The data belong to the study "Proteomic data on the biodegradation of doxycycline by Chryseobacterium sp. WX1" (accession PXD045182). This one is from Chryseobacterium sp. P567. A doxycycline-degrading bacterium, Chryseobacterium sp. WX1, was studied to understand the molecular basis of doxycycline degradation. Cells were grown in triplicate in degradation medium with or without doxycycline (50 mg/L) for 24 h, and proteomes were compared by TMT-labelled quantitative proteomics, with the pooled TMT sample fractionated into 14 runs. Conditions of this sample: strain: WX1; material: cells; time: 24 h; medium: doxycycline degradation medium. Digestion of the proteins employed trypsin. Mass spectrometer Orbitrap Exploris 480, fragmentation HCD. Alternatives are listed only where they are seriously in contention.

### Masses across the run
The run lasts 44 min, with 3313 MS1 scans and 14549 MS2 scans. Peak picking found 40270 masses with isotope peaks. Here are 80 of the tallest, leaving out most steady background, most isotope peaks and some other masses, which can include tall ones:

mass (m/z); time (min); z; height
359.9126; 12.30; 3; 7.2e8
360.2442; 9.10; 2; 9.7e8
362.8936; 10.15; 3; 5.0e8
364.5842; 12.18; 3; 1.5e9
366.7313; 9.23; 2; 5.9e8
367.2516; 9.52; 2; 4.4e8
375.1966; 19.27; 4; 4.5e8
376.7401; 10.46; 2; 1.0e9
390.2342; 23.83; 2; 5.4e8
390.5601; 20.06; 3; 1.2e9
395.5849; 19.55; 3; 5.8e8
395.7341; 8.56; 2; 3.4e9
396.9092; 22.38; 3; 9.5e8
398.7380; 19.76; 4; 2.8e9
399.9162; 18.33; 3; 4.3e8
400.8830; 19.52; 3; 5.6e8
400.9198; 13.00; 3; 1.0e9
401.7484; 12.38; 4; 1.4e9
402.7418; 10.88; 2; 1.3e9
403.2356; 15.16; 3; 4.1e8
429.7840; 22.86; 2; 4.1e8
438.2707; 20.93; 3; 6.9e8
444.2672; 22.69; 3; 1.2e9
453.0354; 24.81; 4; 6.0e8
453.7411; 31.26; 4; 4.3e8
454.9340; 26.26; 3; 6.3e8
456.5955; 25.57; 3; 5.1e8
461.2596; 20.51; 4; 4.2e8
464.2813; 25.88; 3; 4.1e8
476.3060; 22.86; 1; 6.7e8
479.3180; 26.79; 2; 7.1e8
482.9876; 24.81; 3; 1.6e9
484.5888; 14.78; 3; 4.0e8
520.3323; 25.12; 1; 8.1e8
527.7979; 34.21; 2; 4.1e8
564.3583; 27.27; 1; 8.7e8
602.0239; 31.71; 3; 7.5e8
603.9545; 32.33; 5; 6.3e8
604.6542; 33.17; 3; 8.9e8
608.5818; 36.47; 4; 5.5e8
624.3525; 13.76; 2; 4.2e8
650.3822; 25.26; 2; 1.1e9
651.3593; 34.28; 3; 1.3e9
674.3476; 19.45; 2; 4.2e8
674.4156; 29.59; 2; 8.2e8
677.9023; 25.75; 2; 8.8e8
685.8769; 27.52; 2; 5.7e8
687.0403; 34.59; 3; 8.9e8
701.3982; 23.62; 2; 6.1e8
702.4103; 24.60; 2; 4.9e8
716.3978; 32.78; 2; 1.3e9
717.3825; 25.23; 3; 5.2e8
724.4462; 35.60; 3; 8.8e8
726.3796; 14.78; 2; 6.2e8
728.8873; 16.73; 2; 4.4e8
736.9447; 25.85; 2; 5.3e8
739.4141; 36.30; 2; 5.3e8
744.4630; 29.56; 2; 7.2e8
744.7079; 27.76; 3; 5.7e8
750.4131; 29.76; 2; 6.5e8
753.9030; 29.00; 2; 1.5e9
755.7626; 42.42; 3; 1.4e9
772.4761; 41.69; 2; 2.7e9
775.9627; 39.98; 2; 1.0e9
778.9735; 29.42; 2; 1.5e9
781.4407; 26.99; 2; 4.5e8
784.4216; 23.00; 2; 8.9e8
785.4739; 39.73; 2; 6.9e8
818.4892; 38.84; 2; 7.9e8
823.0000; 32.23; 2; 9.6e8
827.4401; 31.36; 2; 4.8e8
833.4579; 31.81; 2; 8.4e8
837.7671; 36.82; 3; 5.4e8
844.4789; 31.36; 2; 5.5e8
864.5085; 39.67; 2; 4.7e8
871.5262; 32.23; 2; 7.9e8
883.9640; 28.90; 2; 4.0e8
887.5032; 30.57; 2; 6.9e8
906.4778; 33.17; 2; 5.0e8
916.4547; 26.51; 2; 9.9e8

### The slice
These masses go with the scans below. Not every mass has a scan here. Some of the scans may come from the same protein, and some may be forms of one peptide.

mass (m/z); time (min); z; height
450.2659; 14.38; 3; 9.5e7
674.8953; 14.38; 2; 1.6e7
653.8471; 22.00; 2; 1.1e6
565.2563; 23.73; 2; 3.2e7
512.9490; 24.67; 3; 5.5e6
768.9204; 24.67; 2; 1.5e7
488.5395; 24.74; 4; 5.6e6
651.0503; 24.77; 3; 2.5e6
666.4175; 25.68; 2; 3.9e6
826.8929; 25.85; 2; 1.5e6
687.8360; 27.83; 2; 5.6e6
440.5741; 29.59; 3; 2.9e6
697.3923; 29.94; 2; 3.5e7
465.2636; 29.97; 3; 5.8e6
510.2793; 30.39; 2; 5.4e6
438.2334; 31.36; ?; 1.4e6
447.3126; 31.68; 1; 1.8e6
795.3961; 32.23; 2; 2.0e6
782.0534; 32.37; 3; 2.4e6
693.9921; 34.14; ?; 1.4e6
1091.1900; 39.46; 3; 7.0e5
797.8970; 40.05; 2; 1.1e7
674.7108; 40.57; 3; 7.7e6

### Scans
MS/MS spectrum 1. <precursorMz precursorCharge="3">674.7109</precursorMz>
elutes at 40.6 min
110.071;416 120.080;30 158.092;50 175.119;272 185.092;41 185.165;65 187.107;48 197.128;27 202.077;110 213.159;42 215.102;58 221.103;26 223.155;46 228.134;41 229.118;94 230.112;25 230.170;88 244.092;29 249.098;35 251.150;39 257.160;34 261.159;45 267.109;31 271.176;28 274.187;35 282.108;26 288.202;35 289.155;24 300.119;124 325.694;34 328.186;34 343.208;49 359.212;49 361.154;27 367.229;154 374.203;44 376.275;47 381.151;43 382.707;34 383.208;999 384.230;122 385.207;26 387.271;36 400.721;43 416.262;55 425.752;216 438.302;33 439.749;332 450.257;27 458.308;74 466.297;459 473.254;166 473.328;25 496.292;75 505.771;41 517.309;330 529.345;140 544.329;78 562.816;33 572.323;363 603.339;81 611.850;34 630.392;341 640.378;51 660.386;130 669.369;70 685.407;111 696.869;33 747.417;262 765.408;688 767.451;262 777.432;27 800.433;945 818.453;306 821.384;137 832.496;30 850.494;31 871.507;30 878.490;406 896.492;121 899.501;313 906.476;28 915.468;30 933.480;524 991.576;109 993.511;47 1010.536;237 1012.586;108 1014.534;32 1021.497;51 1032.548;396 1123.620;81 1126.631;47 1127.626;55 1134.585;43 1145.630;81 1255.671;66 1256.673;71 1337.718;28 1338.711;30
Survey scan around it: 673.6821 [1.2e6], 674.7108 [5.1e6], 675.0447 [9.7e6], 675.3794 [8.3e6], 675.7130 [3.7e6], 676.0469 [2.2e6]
Peak identities: y(1) +R at 175.119 | y(2) +L at 288.202 | y(3) +Q at 416.262 | y(4) +T at 517.309 | y(5) +I at 630.392 | y(6) +H at 767.451 | y(6)^2 at 384.230 | y(7) +E at 896.492 | y(8) +N at 1010.536 | y(8)^2 at 505.771 | y(9) +L at 1123.620 | y(10)^2 +V at 611.850 | y(11) +D at 1337.718 | b(1) +[+229.1629]-E at 359.212 | b(2) +N at 473.254 | b(3) +V at 572.323 | b(4) +L at 685.407 | b(5) +D at 800.433 | b(6) +V at 899.501 | b(7) +L at 1012.586 | b(8) +N at 1126.631 | b(9) +E at 1255.671 | b(10)^2 +H at 696.869 | y(1)-17 at 158.092 | y(2)-17 at 271.176 | y(7)-18 at 878.490 | y(7)-18^2 at 439.749 | y(8)-17 at 993.511 | y(10)-17^2 at 603.339 | a(3) at 544.329 | a(6) at 871.507 | internal VL-28 at 185.165 | internal DV-28 at 187.107 | internal VL at 213.159 | internal DV at 215.102 | internal HI-28 at 223.155 | internal LN at 228.134 | internal LD at 229.118 | internal TQ at 230.112 | internal NE at 244.092 | internal EH-18 at 249.098 | internal HI at 251.150 | internal EH at 267.109 | internal VLD at 328.186 | internal NEH at 381.151 | Imm-H at 110.071 | cleaved tag at 230.170 | b(8) isotope at 1127.626 | b(9) isotope at 1256.673 | y(11) isotope at 1338.711
Best candidate: [+229.1629]-ENVLDVLNEHITQLR 0.99
Protein: Prephenate dehydrogenase (EG352_21595, A0A5R9PNW0, Chryseobacterium indologenes)

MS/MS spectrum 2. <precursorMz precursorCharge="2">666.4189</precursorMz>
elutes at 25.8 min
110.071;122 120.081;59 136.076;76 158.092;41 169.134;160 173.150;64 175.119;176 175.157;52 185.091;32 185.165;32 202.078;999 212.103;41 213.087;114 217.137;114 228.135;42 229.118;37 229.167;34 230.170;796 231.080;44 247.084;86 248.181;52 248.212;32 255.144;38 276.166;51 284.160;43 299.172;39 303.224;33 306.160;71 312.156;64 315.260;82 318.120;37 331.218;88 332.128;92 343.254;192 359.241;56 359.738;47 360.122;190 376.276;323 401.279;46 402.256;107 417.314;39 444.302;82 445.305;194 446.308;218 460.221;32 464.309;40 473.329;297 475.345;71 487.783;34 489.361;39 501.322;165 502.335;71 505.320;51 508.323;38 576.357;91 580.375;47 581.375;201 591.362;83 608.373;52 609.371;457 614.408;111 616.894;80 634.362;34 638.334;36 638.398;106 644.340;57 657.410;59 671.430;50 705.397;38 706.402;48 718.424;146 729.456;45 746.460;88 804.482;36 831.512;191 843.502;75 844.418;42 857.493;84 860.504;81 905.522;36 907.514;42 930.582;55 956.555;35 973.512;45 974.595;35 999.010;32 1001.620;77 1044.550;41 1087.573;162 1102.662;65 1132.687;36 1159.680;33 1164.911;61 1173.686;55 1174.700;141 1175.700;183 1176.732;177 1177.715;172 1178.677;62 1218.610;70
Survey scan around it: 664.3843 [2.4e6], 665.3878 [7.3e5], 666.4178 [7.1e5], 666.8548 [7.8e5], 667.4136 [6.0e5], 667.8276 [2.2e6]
Peak identities: y(1) +K[+229.1629] at 376.276 | y(2) +V at 475.345 | y(5) +GGE at 718.424 | y(6) +L at 831.512 | y(7) +V at 930.582 | y(8) +A at 1001.620 | b(1) +[+229.1629]-T at 331.218 | b(2) +A at 402.256 | b(3) +V at 501.322 | b(4) +L at 614.408 | b(5) +G at 671.430 | b(7) +GE at 857.493 | b(8) +V at 956.555 | a(1) at 303.224 | a(3) at 473.329 | p-18^2 at 657.410 | cleaved tag at 230.170
Best candidate: [+229.1629]-TAVLGGEVK[+229.1629] 0.99
Protein: J domain-containing protein (EU348_04165, A0A411DJ72, Chryseobacterium indologenes)

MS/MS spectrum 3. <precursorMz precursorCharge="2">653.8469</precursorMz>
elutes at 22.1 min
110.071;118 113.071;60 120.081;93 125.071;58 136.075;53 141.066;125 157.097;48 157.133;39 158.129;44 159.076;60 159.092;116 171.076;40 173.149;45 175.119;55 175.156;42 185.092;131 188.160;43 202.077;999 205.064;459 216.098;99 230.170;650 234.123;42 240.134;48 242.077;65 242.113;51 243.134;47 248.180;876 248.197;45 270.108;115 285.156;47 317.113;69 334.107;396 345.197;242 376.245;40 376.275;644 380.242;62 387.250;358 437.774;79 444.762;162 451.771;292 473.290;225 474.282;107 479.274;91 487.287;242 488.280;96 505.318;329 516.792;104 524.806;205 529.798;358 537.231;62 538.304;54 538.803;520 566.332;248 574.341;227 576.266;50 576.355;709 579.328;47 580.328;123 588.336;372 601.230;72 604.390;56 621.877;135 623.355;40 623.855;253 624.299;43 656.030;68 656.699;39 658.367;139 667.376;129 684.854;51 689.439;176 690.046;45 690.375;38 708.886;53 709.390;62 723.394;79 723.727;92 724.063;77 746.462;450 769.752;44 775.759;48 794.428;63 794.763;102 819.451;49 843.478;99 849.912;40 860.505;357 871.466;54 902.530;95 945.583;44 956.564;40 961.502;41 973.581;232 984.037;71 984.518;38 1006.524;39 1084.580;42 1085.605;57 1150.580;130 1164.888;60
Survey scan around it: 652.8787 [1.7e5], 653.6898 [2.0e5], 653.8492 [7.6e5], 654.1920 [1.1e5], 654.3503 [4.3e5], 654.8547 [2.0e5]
Peak identities: y(1) +K[+229.1629] at 376.275 | y(2) +E at 505.318 | y(3) +A at 576.355 | y(4) +L at 689.439 | y(5) +G at 746.462 | y(6) +N at 860.505 | y(7) +L at 973.581 | y(9)^2 +GE at 580.328 | b(2) +M[+15.9949]G at 205.064 | b(3) +E at 334.107 | y(6)-17 at 843.478 | y(7)-17 at 956.564 | y(8)-17 at 1085.605 | b(2)-64 at 141.066 | b(3)-64 at 270.108 | b(6)-17 at 601.230 | internal LNG at 285.156 | cleaved tag at 230.170
Best candidate: M[+15.9949]GELNGLAEK[+229.1629] 0.99
Protein: Enoyl-[acyl-carrier-protein] reductase [NADH] (CRDW_03280, A0A1N7KKF4, Chryseobacterium gambrini)

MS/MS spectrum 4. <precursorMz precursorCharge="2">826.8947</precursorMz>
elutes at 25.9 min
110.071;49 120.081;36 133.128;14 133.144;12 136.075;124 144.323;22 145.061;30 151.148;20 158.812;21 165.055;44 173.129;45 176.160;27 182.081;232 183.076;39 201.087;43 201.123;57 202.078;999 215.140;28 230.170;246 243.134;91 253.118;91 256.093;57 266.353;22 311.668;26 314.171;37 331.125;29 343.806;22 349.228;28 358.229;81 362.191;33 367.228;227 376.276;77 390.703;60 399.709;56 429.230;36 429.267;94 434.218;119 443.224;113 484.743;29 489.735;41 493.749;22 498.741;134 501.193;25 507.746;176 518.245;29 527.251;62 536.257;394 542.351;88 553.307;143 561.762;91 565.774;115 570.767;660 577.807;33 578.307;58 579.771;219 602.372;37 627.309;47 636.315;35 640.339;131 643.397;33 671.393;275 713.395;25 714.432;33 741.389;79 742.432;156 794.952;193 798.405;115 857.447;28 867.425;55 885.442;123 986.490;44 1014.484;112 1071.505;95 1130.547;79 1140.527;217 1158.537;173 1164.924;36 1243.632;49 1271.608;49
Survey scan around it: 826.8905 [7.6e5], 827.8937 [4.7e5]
Peak identities: y(1) +Y at 182.081 | y(2) +A at 253.118 | b(1) +[+229.1629]-H at 367.228 | b(2) +W at 553.307 | b(3) +S at 640.339 | b(4) +T at 741.389 | b(5) +G at 798.405 | b(6) +S at 885.442 | b(6)^2 at 443.224 | b(7) +E at 1014.484 | b(7)^2 at 507.746 | b(8) +G at 1071.505 | b(8)^2 at 536.257 | b(9) +S at 1158.537 | b(9)^2 at 579.771 | b(10)^2 +L at 636.315 | b(6)-18 at 867.425 | b(6)-18^2 at 434.218 | b(7)-18^2 at 498.741 | b(8)-18^2 at 527.251 | b(9)-18 at 1140.527 | b(9)-18^2 at 570.767 | b(10)-18^2 at 627.309 | a(4) at 713.395 | a(6) at 857.447 | a(7) at 986.490 | a(9) at 1130.547 | internal GS at 145.061 | internal SL-28 at 173.129 | internal EA-18 at 183.076 | internal EA at 201.087 | internal SL at 201.123 | internal LE-28 at 215.140 | internal LE at 243.134 | internal LEA at 314.171 | internal GSEG at 331.125 | Imm-H at 110.071 | Imm-Y at 136.075 | cleaved tag at 230.170
Best candidate: [+229.1629]-HWSTGSEGSLEAY 0.99
Protein: ROK family protein (EG352_14400, A0AAD0YXT2, Chryseobacterium indologenes)

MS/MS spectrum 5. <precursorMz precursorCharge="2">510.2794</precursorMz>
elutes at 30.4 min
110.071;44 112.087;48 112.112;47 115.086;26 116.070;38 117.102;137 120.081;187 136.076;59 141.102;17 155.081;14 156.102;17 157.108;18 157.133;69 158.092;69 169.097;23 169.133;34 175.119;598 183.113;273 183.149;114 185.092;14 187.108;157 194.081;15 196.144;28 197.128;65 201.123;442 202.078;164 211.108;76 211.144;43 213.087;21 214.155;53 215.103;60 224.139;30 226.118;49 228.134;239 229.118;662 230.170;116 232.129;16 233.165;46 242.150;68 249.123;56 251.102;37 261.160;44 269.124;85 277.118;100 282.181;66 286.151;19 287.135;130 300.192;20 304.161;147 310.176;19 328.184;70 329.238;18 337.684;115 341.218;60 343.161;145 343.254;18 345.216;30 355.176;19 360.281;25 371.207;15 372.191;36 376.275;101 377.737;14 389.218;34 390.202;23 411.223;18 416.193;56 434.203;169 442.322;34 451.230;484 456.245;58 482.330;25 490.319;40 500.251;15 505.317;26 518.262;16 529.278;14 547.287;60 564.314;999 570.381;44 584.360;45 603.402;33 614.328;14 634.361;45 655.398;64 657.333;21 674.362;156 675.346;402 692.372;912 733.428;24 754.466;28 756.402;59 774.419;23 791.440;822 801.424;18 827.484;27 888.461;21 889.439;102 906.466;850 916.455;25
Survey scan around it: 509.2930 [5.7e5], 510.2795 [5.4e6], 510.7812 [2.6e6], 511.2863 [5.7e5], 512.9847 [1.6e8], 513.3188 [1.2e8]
Peak identities: y(1) +R at 175.119 | y(2) +E at 304.161 | y(3) +F at 451.230 | y(4) +L at 564.314 | y(5) +Q at 692.372 | y(6) +V at 791.440 | y(7) +D at 906.466 | b(2) +LD at 229.118 | b(3) +V at 328.184 | b(4) +Q at 456.245 | y(1)-18 at 157.108 | y(1)-17 at 158.092 | y(2)-18 at 286.151 | y(2)-17 at 287.135 | y(3)-17 at 434.203 | y(4)-17 at 547.287 | y(5)-18 at 674.362 | y(5)-17 at 675.346 | y(5)-18^2 at 337.684 | y(6)-17 at 774.419 | y(7)-18 at 888.461 | y(7)-17 at 889.439 | b(2)-18 at 211.108 | b(3)-18 at 310.176 | a(2) at 201.123 | a(3) at 300.192 | internal DV-28 at 187.108 | internal QL-28 at 214.155 | internal DV at 215.103 | internal VQ at 228.134 | internal LF-28 at 233.165 | internal QL at 242.150 | internal FE-28 at 249.123 | internal LF at 261.160 | internal FE at 277.118 | internal VQL at 341.218 | internal DVQ at 343.161 | internal LFE-18 at 372.191 | internal QLF at 389.218 | internal LFE at 390.202 | internal QLFE at 518.262 | Imm-R-17 at 112.087 | Imm-F at 120.081
Best candidate: LDVQLFER 0.99
Protein: Gliding motility protein GldL (AOB46_15490, A0A0N0ZU45, Chryseobacterium indologenes)

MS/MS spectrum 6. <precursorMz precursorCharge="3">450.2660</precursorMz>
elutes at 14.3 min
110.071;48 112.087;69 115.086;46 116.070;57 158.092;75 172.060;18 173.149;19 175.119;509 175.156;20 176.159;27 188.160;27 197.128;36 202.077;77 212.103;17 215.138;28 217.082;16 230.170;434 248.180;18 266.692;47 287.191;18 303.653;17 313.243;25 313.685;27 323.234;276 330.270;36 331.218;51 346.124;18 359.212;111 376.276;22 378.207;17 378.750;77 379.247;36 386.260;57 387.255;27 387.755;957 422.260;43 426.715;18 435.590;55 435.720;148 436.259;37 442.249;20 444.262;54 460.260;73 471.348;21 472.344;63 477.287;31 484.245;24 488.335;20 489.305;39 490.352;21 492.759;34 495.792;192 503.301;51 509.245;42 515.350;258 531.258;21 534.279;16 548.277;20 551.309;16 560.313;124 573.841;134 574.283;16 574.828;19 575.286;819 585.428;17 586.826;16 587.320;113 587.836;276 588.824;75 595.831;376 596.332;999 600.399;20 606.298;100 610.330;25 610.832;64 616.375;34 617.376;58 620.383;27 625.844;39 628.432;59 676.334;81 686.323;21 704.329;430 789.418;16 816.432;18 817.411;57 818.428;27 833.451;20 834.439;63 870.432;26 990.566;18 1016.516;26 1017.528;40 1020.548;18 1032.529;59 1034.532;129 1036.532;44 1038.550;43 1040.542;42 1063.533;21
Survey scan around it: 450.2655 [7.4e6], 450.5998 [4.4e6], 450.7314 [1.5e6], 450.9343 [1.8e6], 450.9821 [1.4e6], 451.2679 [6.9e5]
Peak identities: y(1) +R at 175.119 | y(2)^2 +K[+229.1629] at 266.692 | y(3)^2 +I at 323.234 | y(4)^2 +E at 387.755 | y(6)^2 +TD at 495.792 | b(1) +[+229.1629]-E at 359.212 | b(2) +T at 460.260 | b(3) +D at 575.286 | b(4) +E at 704.329 | b(5) +I at 817.411 | b(6)^2 +K[+229.1629] at 587.836 | y(1)-17 at 158.092 | y(2)-17 at 515.350 | y(3)-17 at 628.432 | y(4)-18^2 at 378.750 | y(5)-18^2 at 436.259 | b(2)-18 at 442.249 | b(4)-18 at 686.323 | a(1) at 331.218 | a(4) at 676.334 | a(5) at 789.418 | p-18^3 at 444.262 | internal TD at 217.082 | internal TDE at 346.124 | internal IK[+229.1629] at 471.348 | Imm-R-17 at 112.087 | cleaved tag at 230.170
Best candidate: [+229.1629]-ETDEIK[+229.1629]R 0.90
Protein: MBL fold metallo-hydrolase (EU348_13680, A0A411DP71, Chryseobacterium indologenes)

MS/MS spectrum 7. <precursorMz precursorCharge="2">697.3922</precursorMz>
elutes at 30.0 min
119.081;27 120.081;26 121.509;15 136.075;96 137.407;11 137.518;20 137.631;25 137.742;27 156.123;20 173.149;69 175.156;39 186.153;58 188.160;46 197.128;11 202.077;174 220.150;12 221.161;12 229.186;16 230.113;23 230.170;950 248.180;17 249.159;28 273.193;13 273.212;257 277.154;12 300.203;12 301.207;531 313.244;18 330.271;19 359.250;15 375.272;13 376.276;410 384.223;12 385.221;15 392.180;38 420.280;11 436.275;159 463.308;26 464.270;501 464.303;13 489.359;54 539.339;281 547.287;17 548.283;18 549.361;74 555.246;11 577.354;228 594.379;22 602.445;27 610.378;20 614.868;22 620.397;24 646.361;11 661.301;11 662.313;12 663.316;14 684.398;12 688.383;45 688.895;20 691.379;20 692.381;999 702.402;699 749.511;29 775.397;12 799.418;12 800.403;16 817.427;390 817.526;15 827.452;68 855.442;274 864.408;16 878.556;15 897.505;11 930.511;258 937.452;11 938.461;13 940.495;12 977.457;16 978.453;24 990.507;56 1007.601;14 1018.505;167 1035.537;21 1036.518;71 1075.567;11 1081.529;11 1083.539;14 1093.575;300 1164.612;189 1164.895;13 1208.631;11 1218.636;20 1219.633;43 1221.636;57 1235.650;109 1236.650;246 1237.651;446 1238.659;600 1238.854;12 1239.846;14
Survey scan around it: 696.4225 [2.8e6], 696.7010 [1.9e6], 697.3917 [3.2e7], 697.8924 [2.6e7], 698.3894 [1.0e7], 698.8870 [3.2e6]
Peak identities: y(1) +K[+229.1629] at 376.276 | y(2) +Y at 539.339 | y(3) +Y at 702.402 | y(4) +D at 817.427 | y(5) +I at 930.511 | y(6) +Y at 1093.575 | y(6)^2 at 547.287 | b(1) +[+229.1629]-A at 301.207 | b(2) +Y at 464.270 | b(3) +I at 577.354 | b(4) +D at 692.381 | b(5) +Y at 855.442 | b(6) +Y at 1018.505 | y(1)-17 at 359.250 | y(4)-18 at 799.418 | y(4)-17 at 800.403 | y(6)-18 at 1075.567 | a(1) at 273.212 | a(2) at 436.275 | a(3) at 549.361 | a(5) at 827.452 | a(6) at 990.507 | p-18^2 at 688.383 | internal YI-28 at 249.159 | internal YI at 277.154 | internal YID at 392.180 | internal YIDY at 555.246 | Imm-Y at 136.075 | cleaved tag at 230.170
Best candidate: [+229.1629]-AYIDYYK[+229.1629] 0.90
Protein: J domain-containing protein (EU348_04165, A0A411DJ72, Chryseobacterium indologenes)

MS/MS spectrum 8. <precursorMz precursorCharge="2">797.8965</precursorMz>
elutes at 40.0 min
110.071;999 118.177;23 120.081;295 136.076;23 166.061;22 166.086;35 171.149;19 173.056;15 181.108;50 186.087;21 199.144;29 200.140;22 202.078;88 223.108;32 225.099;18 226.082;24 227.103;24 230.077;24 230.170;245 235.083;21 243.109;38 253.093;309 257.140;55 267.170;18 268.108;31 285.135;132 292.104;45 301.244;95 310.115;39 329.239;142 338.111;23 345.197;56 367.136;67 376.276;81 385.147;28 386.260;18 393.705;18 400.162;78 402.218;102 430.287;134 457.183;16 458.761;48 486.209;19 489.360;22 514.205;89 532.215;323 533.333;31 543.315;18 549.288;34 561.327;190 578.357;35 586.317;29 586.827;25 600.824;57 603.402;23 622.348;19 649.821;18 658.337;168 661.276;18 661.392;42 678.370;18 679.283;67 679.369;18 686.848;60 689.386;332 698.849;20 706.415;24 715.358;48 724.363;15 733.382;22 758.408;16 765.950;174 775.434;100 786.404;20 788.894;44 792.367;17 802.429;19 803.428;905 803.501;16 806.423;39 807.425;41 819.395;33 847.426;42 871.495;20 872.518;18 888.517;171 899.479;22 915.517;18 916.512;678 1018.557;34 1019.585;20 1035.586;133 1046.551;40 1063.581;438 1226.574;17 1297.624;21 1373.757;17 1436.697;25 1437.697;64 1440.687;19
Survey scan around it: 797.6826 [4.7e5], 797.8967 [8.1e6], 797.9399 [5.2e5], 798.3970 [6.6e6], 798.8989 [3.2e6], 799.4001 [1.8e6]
Peak identities: y(1) +F at 166.086 | y(2) +G at 223.108 | y(5) +HDG at 532.215 | y(6) +F at 679.283 | y(7) +L at 792.367 | b(1) +[+229.1629]-V at 329.239 | b(2) +T at 430.287 | b(3) +M at 561.327 | b(4) +Q at 689.386 | b(5) +N at 803.428 | b(6) +L at 916.512 | b(7) +F at 1063.581 | b(8)^2 +H at 600.824 | b(9)^2 +D at 658.337 | b(10)^2 +G at 686.848 | b(11)^2 +G at 715.358 | y(5)-18 at 514.205 | y(6)-18 at 661.276 | b(3)-18 at 543.315 | b(5)-17 at 786.404 | b(6)-17 at 899.479 | b(7)-17 at 1046.551 | b(9)-17^2 at 649.821 | a(1) at 301.244 | a(3) at 533.333 | a(4) at 661.392 | a(5) at 775.434 | a(6) at 888.517 | a(7) at 1035.586 | p-18^2 at 788.894 | internal DG at 173.056 | internal HD-28 at 225.099 | internal DGG at 230.077 | internal QN at 243.109 | internal HD at 253.093 | internal FH-28 at 257.140 | internal FH at 285.135 | internal HDG at 310.115 | internal HDGG at 367.136 | internal FHD at 400.162 | internal FHDG at 457.183 | Imm-H at 110.071 | Imm-F at 120.081 | cleaved tag at 230.170
Best candidate: [+229.1629]-VTMQNLFHDGGF 0.99
Protein: Enoyl-[acyl-carrier-protein] reductase [NADH] (CRDW_03280, A0A1N7KKF4, Chryseobacterium gambrini)

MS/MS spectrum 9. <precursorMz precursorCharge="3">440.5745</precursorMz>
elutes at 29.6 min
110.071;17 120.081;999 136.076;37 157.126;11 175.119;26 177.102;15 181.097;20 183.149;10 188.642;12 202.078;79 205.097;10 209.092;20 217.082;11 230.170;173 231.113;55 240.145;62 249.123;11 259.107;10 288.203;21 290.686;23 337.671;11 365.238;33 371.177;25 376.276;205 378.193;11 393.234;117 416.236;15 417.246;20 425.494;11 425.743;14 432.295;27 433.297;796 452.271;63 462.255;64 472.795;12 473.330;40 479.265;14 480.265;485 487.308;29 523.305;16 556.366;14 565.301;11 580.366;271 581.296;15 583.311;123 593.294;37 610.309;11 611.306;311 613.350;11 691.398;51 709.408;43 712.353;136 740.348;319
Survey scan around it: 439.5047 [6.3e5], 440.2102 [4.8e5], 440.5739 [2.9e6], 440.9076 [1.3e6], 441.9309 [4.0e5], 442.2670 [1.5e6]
Peak identities: y(1) +K[+229.1629] at 376.276 | y(1)^2 at 188.642 | y(2) +G at 433.297 | y(3) +F at 580.366 | y(3)^2 at 290.686 | y(4) +E at 709.408 | b(1) +[+229.1629]-Y at 393.234 | b(2) +S at 480.265 | b(3) +M at 611.306 | b(4) +E at 740.348 | y(4)-18 at 691.398 | b(2)-18 at 462.255 | b(3)-18 at 593.294 | a(1) at 365.238 | a(2) at 452.271 | a(3) at 583.311 | a(4) at 712.353 | internal FG-28 at 177.102 | internal FG at 205.097 | Imm-F at 120.081 | Imm-Y at 136.076 | cleaved tag at 230.170
Best candidate: [+229.1629]-YSMEFGK[+229.1629] 0.90
Protein: Lipocalin-like domain-containing protein (EG352_08700, A0AAD1DUY1, Chryseobacterium indologenes)

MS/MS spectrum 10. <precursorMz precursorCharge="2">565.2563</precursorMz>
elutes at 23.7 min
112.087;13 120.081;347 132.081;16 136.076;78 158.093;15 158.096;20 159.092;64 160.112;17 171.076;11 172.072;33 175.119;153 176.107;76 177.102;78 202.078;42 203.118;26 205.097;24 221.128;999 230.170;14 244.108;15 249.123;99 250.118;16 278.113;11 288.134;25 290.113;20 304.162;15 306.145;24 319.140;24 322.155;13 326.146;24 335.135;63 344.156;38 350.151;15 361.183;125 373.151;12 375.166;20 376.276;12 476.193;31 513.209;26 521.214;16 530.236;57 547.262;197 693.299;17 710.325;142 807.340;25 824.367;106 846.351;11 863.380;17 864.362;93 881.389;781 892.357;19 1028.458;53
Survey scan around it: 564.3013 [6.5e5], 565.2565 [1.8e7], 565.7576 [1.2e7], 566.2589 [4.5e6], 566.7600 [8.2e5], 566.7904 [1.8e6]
Peak identities: y(1) +R at 175.119 | y(2) +E at 304.162 | y(3) +G at 361.183 | y(4) +W at 547.262 | y(5) +Y at 710.325 | y(6) +N at 824.367 | y(7) +G at 881.389 | y(8) +F at 1028.458 | b(2) +TF at 249.123 | b(3) +G at 306.145 | y(1)-17 at 158.093 | y(3)-17 at 344.156 | y(4)-17 at 530.236 | y(5)-17 at 693.299 | y(6)-17 at 807.340 | y(7)-18 at 863.380 | y(7)-17 at 864.362 | b(3)-18 at 288.134 | a(2) at 221.128 | internal GN at 172.072 | internal FG-28 at 177.102 | internal FG at 205.097 | internal WG at 244.108 | internal NY-28 at 250.118 | internal NY at 278.113 | internal FGN at 319.140 | internal YW-28 at 322.155 | internal GNY at 335.135 | internal YW at 350.151 | internal WGE at 373.151 | internal GNYW at 521.214 | Imm-R-17 at 112.087 | Imm-F at 120.081 | Imm-Y at 136.076 | Imm-W at 159.092
Best candidate: TFGNYWGER 0.99
Protein: Enoyl-[acyl-carrier-protein] reductase [NADH] (CRDW_03280, A0A1N7KKF4, Chryseobacterium gambrini)

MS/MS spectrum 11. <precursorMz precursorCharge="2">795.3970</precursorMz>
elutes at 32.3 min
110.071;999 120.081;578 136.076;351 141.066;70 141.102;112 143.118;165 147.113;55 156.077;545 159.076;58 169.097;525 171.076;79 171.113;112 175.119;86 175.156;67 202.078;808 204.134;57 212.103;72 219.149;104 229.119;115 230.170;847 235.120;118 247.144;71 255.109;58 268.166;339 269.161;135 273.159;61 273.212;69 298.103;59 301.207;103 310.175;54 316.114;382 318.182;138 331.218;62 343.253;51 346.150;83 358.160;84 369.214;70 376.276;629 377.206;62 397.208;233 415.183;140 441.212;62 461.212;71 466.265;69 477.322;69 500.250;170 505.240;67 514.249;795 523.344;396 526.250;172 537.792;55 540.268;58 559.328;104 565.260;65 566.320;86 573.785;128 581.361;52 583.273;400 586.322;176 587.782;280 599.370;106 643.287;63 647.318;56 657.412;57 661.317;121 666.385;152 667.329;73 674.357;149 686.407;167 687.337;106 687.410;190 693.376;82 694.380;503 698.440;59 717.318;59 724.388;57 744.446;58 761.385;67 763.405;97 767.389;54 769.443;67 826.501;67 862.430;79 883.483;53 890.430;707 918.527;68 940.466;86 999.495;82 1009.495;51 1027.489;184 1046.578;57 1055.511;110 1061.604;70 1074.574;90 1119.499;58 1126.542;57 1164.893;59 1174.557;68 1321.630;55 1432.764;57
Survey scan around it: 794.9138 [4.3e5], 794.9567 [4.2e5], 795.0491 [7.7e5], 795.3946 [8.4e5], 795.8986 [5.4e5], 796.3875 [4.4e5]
Peak identities: y(1) +H at 156.077 | y(2) +L at 269.161 | b(1) +[+229.1629]-T at 331.218 | b(3) +ID at 559.328 | b(4) +D at 674.357 | b(5) +S at 761.385 | b(6) +E at 890.430 | b(7) +H at 1027.489 | b(7)^2 at 514.249 | b(8) +F at 1174.557 | b(8)^2 at 587.782 | b(9) +F at 1321.630 | b(9)^2 at 661.317 | b(7)-18^2 at 505.240 | a(6) at 862.430 | a(7) at 999.495 | Imm-H at 110.071 | Imm-F at 120.081 | cleaved tag at 230.170
Best candidate: [+229.1629]-TIDDSEHFFLH 0.99
Protein: MBL fold metallo-hydrolase (EU348_13680, A0A411DP71, Chryseobacterium indologenes)

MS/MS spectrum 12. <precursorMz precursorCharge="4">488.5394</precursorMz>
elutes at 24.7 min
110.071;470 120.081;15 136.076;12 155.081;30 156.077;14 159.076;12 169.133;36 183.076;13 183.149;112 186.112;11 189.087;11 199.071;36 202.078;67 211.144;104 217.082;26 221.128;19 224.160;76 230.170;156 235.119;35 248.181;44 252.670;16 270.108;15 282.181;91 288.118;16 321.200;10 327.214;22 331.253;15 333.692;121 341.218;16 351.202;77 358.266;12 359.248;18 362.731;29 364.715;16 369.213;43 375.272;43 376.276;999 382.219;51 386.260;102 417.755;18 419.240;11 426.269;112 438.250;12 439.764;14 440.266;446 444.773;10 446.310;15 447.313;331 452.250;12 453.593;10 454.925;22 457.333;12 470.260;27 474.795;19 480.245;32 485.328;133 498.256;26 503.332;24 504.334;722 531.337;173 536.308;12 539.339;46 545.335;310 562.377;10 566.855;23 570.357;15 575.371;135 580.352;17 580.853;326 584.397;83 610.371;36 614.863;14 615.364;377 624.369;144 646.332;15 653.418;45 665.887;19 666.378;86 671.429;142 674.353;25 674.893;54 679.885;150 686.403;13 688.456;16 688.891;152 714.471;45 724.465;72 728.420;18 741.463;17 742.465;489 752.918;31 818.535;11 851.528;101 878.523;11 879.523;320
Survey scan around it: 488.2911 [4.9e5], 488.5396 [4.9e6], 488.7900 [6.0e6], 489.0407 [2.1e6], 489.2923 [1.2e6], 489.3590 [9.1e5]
Peak identities: y(1) +K[+229.1629] at 376.276 | y(2) +A at 447.313 | y(2)^2 at 224.160 | y(3) +G at 504.334 | y(3)^2 at 252.670 | y(4) +A at 575.371 | b(2) +[+229.1629]-GV at 386.260 | b(3) +V at 485.328 | b(4) +V at 584.397 | b(5) +S at 671.429 | b(6) +A at 742.465 | b(7) +H at 879.523 | b(7)^2 at 440.266 | b(9)^2 +PL at 545.335 | b(10)^2 +A at 580.853 | b(11)^2 +S at 624.369 | b(12)^2 +E at 688.891 | b(14)^2 +AG at 752.918 | y(1)-17 at 359.248 | y(5)-18 at 686.403 | b(5)-18 at 653.418 | b(11)-18^2 at 615.364 | b(12)-18^2 at 679.885 | a(2) at 358.266 | a(3) at 457.333 | a(6) at 714.471 | a(7) at 851.528 | internal SA at 159.076 | internal PL-28 at 183.149 | internal SE-28 at 189.087 | internal SE-18 at 199.071 | internal PL at 211.144 | internal SE at 217.082 | internal HP at 235.119 | internal ASE-18 at 270.108 | internal PLA at 282.181 | internal ASE at 288.118 | internal PLAS at 369.213 | internal AHPL at 419.240 | internal PLASE at 498.256 | Imm-H at 110.071 | cleaved tag at 230.170
Best candidate: [+229.1629]-GVVVSAHPLASEAGAK[+229.1629] 0.99
Protein: Glutathione hydrolase proenzyme (ggt, A0AAJ1R3K7, Chryseobacterium gambrini)

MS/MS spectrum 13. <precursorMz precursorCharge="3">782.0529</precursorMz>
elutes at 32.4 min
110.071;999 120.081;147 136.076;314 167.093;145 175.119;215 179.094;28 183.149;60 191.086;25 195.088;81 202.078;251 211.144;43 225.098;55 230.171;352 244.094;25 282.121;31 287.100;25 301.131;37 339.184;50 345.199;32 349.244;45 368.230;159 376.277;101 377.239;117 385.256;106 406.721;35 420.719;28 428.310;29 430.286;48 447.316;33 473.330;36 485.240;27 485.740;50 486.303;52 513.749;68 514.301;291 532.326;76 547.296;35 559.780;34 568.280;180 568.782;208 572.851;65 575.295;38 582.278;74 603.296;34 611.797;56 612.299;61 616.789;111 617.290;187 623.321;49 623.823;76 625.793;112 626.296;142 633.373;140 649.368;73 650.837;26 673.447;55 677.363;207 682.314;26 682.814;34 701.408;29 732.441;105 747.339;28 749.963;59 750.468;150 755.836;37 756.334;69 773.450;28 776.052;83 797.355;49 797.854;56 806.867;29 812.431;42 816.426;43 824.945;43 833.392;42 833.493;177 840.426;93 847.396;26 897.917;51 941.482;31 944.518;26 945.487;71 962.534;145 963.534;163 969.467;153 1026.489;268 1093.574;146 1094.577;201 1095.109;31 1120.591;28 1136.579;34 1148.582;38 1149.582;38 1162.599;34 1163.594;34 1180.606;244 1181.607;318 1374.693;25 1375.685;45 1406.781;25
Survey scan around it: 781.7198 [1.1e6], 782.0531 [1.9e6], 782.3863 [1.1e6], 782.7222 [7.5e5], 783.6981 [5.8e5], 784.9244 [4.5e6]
Peak identities: y(1) +R at 175.119 | y(3) +PI at 385.256 | y(4) +F at 532.326 | y(5) +T at 633.373 | y(6) +V at 732.441 | y(7) +T at 833.493 | y(8) +E at 962.534 | y(9) +M at 1093.574 | y(9)^2 at 547.296 | y(10) +S at 1180.606 | y(12) +GH at 1374.693 | b(1) +[+229.1629]-F at 377.239 | b(2) +H at 514.301 | b(3) +Y at 677.363 | b(3)^2 at 339.184 | b(4) +Y at 840.426 | b(4)^2 at 420.719 | b(5) +E at 969.467 | b(5)^2 at 485.240 | b(6) +G at 1026.489 | b(6)^2 at 513.749 | b(7)^2 +H at 582.278 | b(8)^2 +S at 625.793 | b(10)^2 +ME at 755.836 | y(3)-17 at 368.230 | y(8)-18 at 944.518 | y(10)-18 at 1162.599 | b(8)-18^2 at 616.789 | b(9)-18^2 at 682.314 | b(11)-18^2 at 797.355 | a(1) at 349.244 | a(2) at 486.303 | a(3) at 649.368 | a(4) at 812.431 | p-17^3 at 776.052 | internal GH-28 at 167.093 | internal PI-28 at 183.149 | internal GH at 195.088 | internal PI at 211.144 | internal HS at 225.098 | internal GHS at 282.121 | internal HY at 301.131 | Imm-H at 110.071 | Imm-F at 120.081 | Imm-Y at 136.076 | cleaved tag at 230.171 | b(5)^2 isotope at 485.740 | b(8)-18^2 isotope at 617.290 | b(8)^2 isotope at 626.296 | b(9)-18^2 isotope at 682.814 | b(10)^2 isotope at 756.334 | b(11)-18^2 isotope at 797.854 | y(8) isotope at 963.534 | y(9) isotope at 1094.577 | y(10)-18 isotope at 1163.594 | y(10) isotope at 1181.607 | y(12) isotope at 1375.685
Best candidate: [+229.1629]-FHYYEGHSMETVTFPIR at M+1 0.99
Protein: Purine nucleoside phosphorylase (EG352_12140, A0A3G5YZM3, Chryseobacterium indologenes)

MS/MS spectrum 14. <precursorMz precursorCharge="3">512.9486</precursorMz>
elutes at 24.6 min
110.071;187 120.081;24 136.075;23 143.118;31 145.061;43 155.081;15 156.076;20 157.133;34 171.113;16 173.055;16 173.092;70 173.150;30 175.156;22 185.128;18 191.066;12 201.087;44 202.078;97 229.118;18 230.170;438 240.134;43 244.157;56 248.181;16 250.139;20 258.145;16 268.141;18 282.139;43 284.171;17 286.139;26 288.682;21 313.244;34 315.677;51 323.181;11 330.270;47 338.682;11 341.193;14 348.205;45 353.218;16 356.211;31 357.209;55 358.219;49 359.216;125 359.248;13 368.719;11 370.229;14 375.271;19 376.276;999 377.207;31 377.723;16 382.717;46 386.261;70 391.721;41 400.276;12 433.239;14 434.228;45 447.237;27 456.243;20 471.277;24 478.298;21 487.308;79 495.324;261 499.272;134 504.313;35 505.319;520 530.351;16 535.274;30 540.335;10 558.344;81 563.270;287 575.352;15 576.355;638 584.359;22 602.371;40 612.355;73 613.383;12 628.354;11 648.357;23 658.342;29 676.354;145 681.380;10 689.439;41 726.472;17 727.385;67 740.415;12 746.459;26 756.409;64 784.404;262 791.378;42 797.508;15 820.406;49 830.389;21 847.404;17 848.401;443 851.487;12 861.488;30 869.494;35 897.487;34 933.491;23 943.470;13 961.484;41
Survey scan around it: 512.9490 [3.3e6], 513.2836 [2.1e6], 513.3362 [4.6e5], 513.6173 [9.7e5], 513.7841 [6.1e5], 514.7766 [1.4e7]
Against scan 3, this peptide measures about 230.14 Da heavier. Recurring here: scan 3's y(1), y(2), y(3), y(4) and y(5).
Peak identities: y(1) +K[+229.1629] at 376.276 | y(2) +E at 505.319 | y(3) +A at 576.355 | y(3)^2 at 288.682 | y(4) +L at 689.439 | y(5) +G at 746.459 | y(6) +N[+0.9840] at 861.488 | b(1) +[+229.1629]-M[+15.9949] at 377.207 | b(2) +G at 434.228 | b(3) +E at 563.270 | b(4) +L at 676.354 | b(5) +N[+0.9840] at 791.378 | b(6) +G at 848.401 | b(7) +L at 961.484 | y(1)-17 at 359.248 | y(2)-18 at 487.308 | y(2)-18^2 at 244.157 | y(3)-18 at 558.344 | b(2)-64 at 370.229 | b(3)-64 at 499.272 | b(4)-64 at 612.355 | b(4)-18 at 658.342 | b(5)-64 at 727.385 | b(6)-64 at 784.404 | b(6)-18 at 830.389 | b(7)-64 at 897.487 | b(7)-18 at 943.470 | a(3) at 535.274 | a(4) at 648.357 | a(6) at 820.406 | a(7) at 933.491 | internal GL-28 at 143.118 | internal N[+0.9840]G-28 at 145.061 | internal LA-28 at 157.133 | internal GL at 171.113 | internal N[+0.9840]G at 173.055 | internal AE-28 at 173.092 | internal LA at 185.128 | internal AE at 201.087 | internal LN[+0.9840] at 229.118 | internal LN[+0.9840]G at 286.139 | cleaved tag at 230.170
Best candidate: [+229.1629]-M[+15.9949]GELN[+0.9840]GLAEK[+229.1629] 0.99
Protein: Enoyl-[acyl-carrier-protein] reductase [NADH] (CRDW_03280, A0A1N7KKF4, Chryseobacterium gambrini)

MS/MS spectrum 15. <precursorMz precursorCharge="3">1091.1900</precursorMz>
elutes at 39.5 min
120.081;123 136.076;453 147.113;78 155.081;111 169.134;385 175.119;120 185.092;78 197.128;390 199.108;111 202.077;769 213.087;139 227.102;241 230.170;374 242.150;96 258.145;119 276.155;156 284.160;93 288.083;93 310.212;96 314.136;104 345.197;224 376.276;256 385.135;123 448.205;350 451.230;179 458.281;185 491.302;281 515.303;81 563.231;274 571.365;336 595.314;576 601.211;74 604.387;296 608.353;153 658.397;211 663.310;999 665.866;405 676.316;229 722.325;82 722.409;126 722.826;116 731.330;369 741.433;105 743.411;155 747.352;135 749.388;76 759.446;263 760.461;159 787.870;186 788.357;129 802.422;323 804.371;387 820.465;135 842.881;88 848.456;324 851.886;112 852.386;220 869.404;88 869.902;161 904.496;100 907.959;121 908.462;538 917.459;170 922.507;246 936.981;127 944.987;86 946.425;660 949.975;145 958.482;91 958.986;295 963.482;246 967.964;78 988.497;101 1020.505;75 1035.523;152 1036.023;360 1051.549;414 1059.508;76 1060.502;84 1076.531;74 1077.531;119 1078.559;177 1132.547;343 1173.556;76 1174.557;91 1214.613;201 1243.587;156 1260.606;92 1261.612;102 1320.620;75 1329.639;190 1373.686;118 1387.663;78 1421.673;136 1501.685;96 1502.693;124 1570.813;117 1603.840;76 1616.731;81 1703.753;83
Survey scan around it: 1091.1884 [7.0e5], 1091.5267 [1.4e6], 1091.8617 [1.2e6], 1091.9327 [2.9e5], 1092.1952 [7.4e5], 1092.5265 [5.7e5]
Peak identities: y(1) +R at 175.119 | y(3) +FE at 451.230 | y(5) +PD at 663.310 | y(8) +PAD at 946.425 | y(9) +I at 1059.508 | y(10) +N at 1173.556 | y(11) +F at 1320.620 | y(12) +T at 1421.673 | b(4) at 595.314 | b(6) +PG at 749.388 | b(7) +V at 848.456 | b(8) +N[+0.9840] at 963.482 | b(9) +G at 1020.505 | b(10) +G at 1077.531 | b(14)^2 at 731.330 | b(15)^2 +L at 787.870 | b(16)^2 +Y at 869.404 | b(10)-17 at 1060.502 | b(14)-18^2 at 722.325 | b(18)-17^2 at 967.964 | a(7) at 820.465 | internal N[+0.9840]GD at 288.083 | internal PN[+0.9840]GD at 385.135 | Imm-F at 120.081 | Imm-Y at 136.076 | cleaved tag at 230.170 | b(14)-18^2 isotope at 722.826 | b(16)^2 isotope at 869.902 | y(10) isotope at 1174.557
Best candidate: [+229.1629]-GHGNPGVN[+0.9840]GGPN[+0.9840]GDLYITFNIPADPDFER 0.99
Protein: J domain-containing protein (EU348_04165, A0A411DJ72, Chryseobacterium indologenes)

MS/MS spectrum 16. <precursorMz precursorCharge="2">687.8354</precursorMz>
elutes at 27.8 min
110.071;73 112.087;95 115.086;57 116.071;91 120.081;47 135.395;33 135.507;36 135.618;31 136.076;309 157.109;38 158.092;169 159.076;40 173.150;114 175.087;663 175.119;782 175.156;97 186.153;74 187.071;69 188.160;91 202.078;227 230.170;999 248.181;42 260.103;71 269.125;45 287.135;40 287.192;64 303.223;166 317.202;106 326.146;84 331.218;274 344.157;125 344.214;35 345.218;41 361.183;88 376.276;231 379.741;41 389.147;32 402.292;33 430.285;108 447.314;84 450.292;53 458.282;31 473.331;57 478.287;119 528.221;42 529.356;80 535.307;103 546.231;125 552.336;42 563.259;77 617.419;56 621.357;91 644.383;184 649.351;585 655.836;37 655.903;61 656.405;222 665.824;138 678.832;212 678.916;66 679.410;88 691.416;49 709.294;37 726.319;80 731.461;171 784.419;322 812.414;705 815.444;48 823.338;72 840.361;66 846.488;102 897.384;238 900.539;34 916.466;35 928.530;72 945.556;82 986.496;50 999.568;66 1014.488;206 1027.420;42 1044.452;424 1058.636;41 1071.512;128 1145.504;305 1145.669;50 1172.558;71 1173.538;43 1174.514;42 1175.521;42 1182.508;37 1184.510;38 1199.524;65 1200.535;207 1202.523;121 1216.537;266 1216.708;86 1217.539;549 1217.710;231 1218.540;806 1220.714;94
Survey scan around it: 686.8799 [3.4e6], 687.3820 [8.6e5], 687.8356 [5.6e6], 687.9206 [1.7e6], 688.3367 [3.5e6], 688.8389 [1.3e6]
Peak identities: y(1) +R at 175.119 | y(3) +GE at 361.183 | y(4) +W[+15.9949] at 563.259 | y(5) +Y at 726.319 | y(6) +N at 840.361 | y(7) +G at 897.384 | y(8) +F at 1044.452 | b(1) +[+229.1629]-T at 331.218 | b(2) +F at 478.287 | b(3) +G at 535.307 | b(4) +N at 649.351 | b(5) +Y at 812.414 | b(6) +W[+15.9949] at 1014.488 | b(7) +G at 1071.512 | y(1)-18 at 157.109 | y(1)-17 at 158.092 | y(2)-17 at 287.135 | y(3)-17 at 344.157 | y(4)-17 at 546.231 | y(5)-17 at 709.294 | y(6)-17 at 823.338 | y(8)-17 at 1027.420 | a(1) at 303.223 | a(2) at 450.292 | a(4) at 621.357 | a(5) at 784.419 | a(6) at 986.496 | p-18^2 at 678.832 | internal W[+15.9949]GE at 389.147 | Imm-R-17 at 112.087 | Imm-F at 120.081 | Imm-Y at 136.076 | cleaved tag at 230.170
Best candidate: [+229.1629]-TFGNYW[+15.9949]GER 0.90
Protein: Enoyl-[acyl-carrier-protein] reductase [NADH] (CRDW_03280, A0A1N7KKF4, Chryseobacterium gambrini)

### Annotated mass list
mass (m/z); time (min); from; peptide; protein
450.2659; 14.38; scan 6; [+229.1629]-ETDEIK[+229.1629]R; MBL fold metallo-hydrolase (A0A411DP71)
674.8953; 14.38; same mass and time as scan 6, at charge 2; [+229.1629]-ETDEIK[+229.1629]R; MBL fold metallo-hydrolase (A0A411DP71)
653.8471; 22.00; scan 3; M[+15.9949]GELNGLAEK[+229.1629]; Enoyl-[acyl-carrier-protein] reductase [NADH] (A0A1N7KKF4)
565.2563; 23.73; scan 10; TFGNYWGER; Enoyl-[acyl-carrier-protein] reductase [NADH] (A0A1N7KKF4)
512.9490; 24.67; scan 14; [+229.1629]-M[+15.9949]GELN[+0.9840]GLAEK[+229.1629]; Enoyl-[acyl-carrier-protein] reductase [NADH] (A0A1N7KKF4)
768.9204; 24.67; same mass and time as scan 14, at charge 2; [+229.1629]-M[+15.9949]GELN[+0.9840]GLAEK[+229.1629]; Enoyl-[acyl-carrier-protein] reductase [NADH] (A0A1N7KKF4)
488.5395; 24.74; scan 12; [+229.1629]-GVVVSAHPLASEAGAK[+229.1629]; ggt
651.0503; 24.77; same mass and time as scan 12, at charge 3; [+229.1629]-GVVVSAHPLASEAGAK[+229.1629]; ggt
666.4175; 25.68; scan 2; [+229.1629]-TAVLGGEVK[+229.1629]; J domain-containing protein (A0A411DJ72)
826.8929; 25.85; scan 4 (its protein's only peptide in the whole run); [+229.1629]-HWSTGSEGSLEAY; ROK family protein (A0AAD0YXT2) (rests on one peptide)
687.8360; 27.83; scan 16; [+229.1629]-TFGNYW[+15.9949]GER; Enoyl-[acyl-carrier-protein] reductase [NADH] (A0A1N7KKF4)
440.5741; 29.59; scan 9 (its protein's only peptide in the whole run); [+229.1629]-YSMEFGK[+229.1629]; Lipocalin-like domain-containing protein (A0AAD1DUY1) (rests on one peptide)
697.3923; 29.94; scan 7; [+229.1629]-AYIDYYK[+229.1629]; J domain-containing protein (A0A411DJ72)
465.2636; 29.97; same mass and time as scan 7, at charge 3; [+229.1629]-AYIDYYK[+229.1629]; J domain-containing protein (A0A411DJ72)
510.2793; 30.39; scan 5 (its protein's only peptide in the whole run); LDVQLFER; Gliding motility protein GldL (A0A0N0ZU45) (rests on one peptide)
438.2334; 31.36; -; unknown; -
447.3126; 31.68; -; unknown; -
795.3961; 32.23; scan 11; [+229.1629]-TIDDSEHFFLH; MBL fold metallo-hydrolase (A0A411DP71)
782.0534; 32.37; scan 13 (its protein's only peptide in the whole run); [+229.1629]-FHYYEGHSMETVTFPIR at M+1; Purine nucleoside phosphorylase (A0A3G5YZM3) (rests on one peptide)
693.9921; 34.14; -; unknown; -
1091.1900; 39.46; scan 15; [+229.1629]-GHGNPGVN[+0.9840]GGPN[+0.9840]GDLYITFNIPADPDFER; J domain-containing protein (A0A411DJ72)
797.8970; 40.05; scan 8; [+229.1629]-VTMQNLFHDGGF; Enoyl-[acyl-carrier-protein] reductase [NADH] (A0A1N7KKF4)
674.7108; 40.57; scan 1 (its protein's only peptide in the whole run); [+229.1629]-ENVLDVLNEHITQLR; Prephenate dehydrogenase (A0A5R9PNW0) (rests on one peptide)

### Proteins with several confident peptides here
- Scans 2, 7 and 15: 3 peptides of J domain-containing protein (EU348_04165, A0A411DJ72, Chryseobacterium indologenes). These scans cover residues 2-8, 186-214 and 229-237 of its 304 residues.
- Scans 3, 8, 10, 14 and 16: 3 peptides of Enoyl-[acyl-carrier-protein] reductase [NADH] (CRDW_03280, A0A1N7KKF4, Chryseobacterium gambrini). These scans cover residues 48-57, 175-183 and 242-253 of its 269 residues.
- Scans 6 and 11: 2 peptides of MBL fold metallo-hydrolase (EU348_13680, A0A411DP71, Chryseobacterium indologenes). These scans cover residues 356-362 and 409-419 of its 469 residues.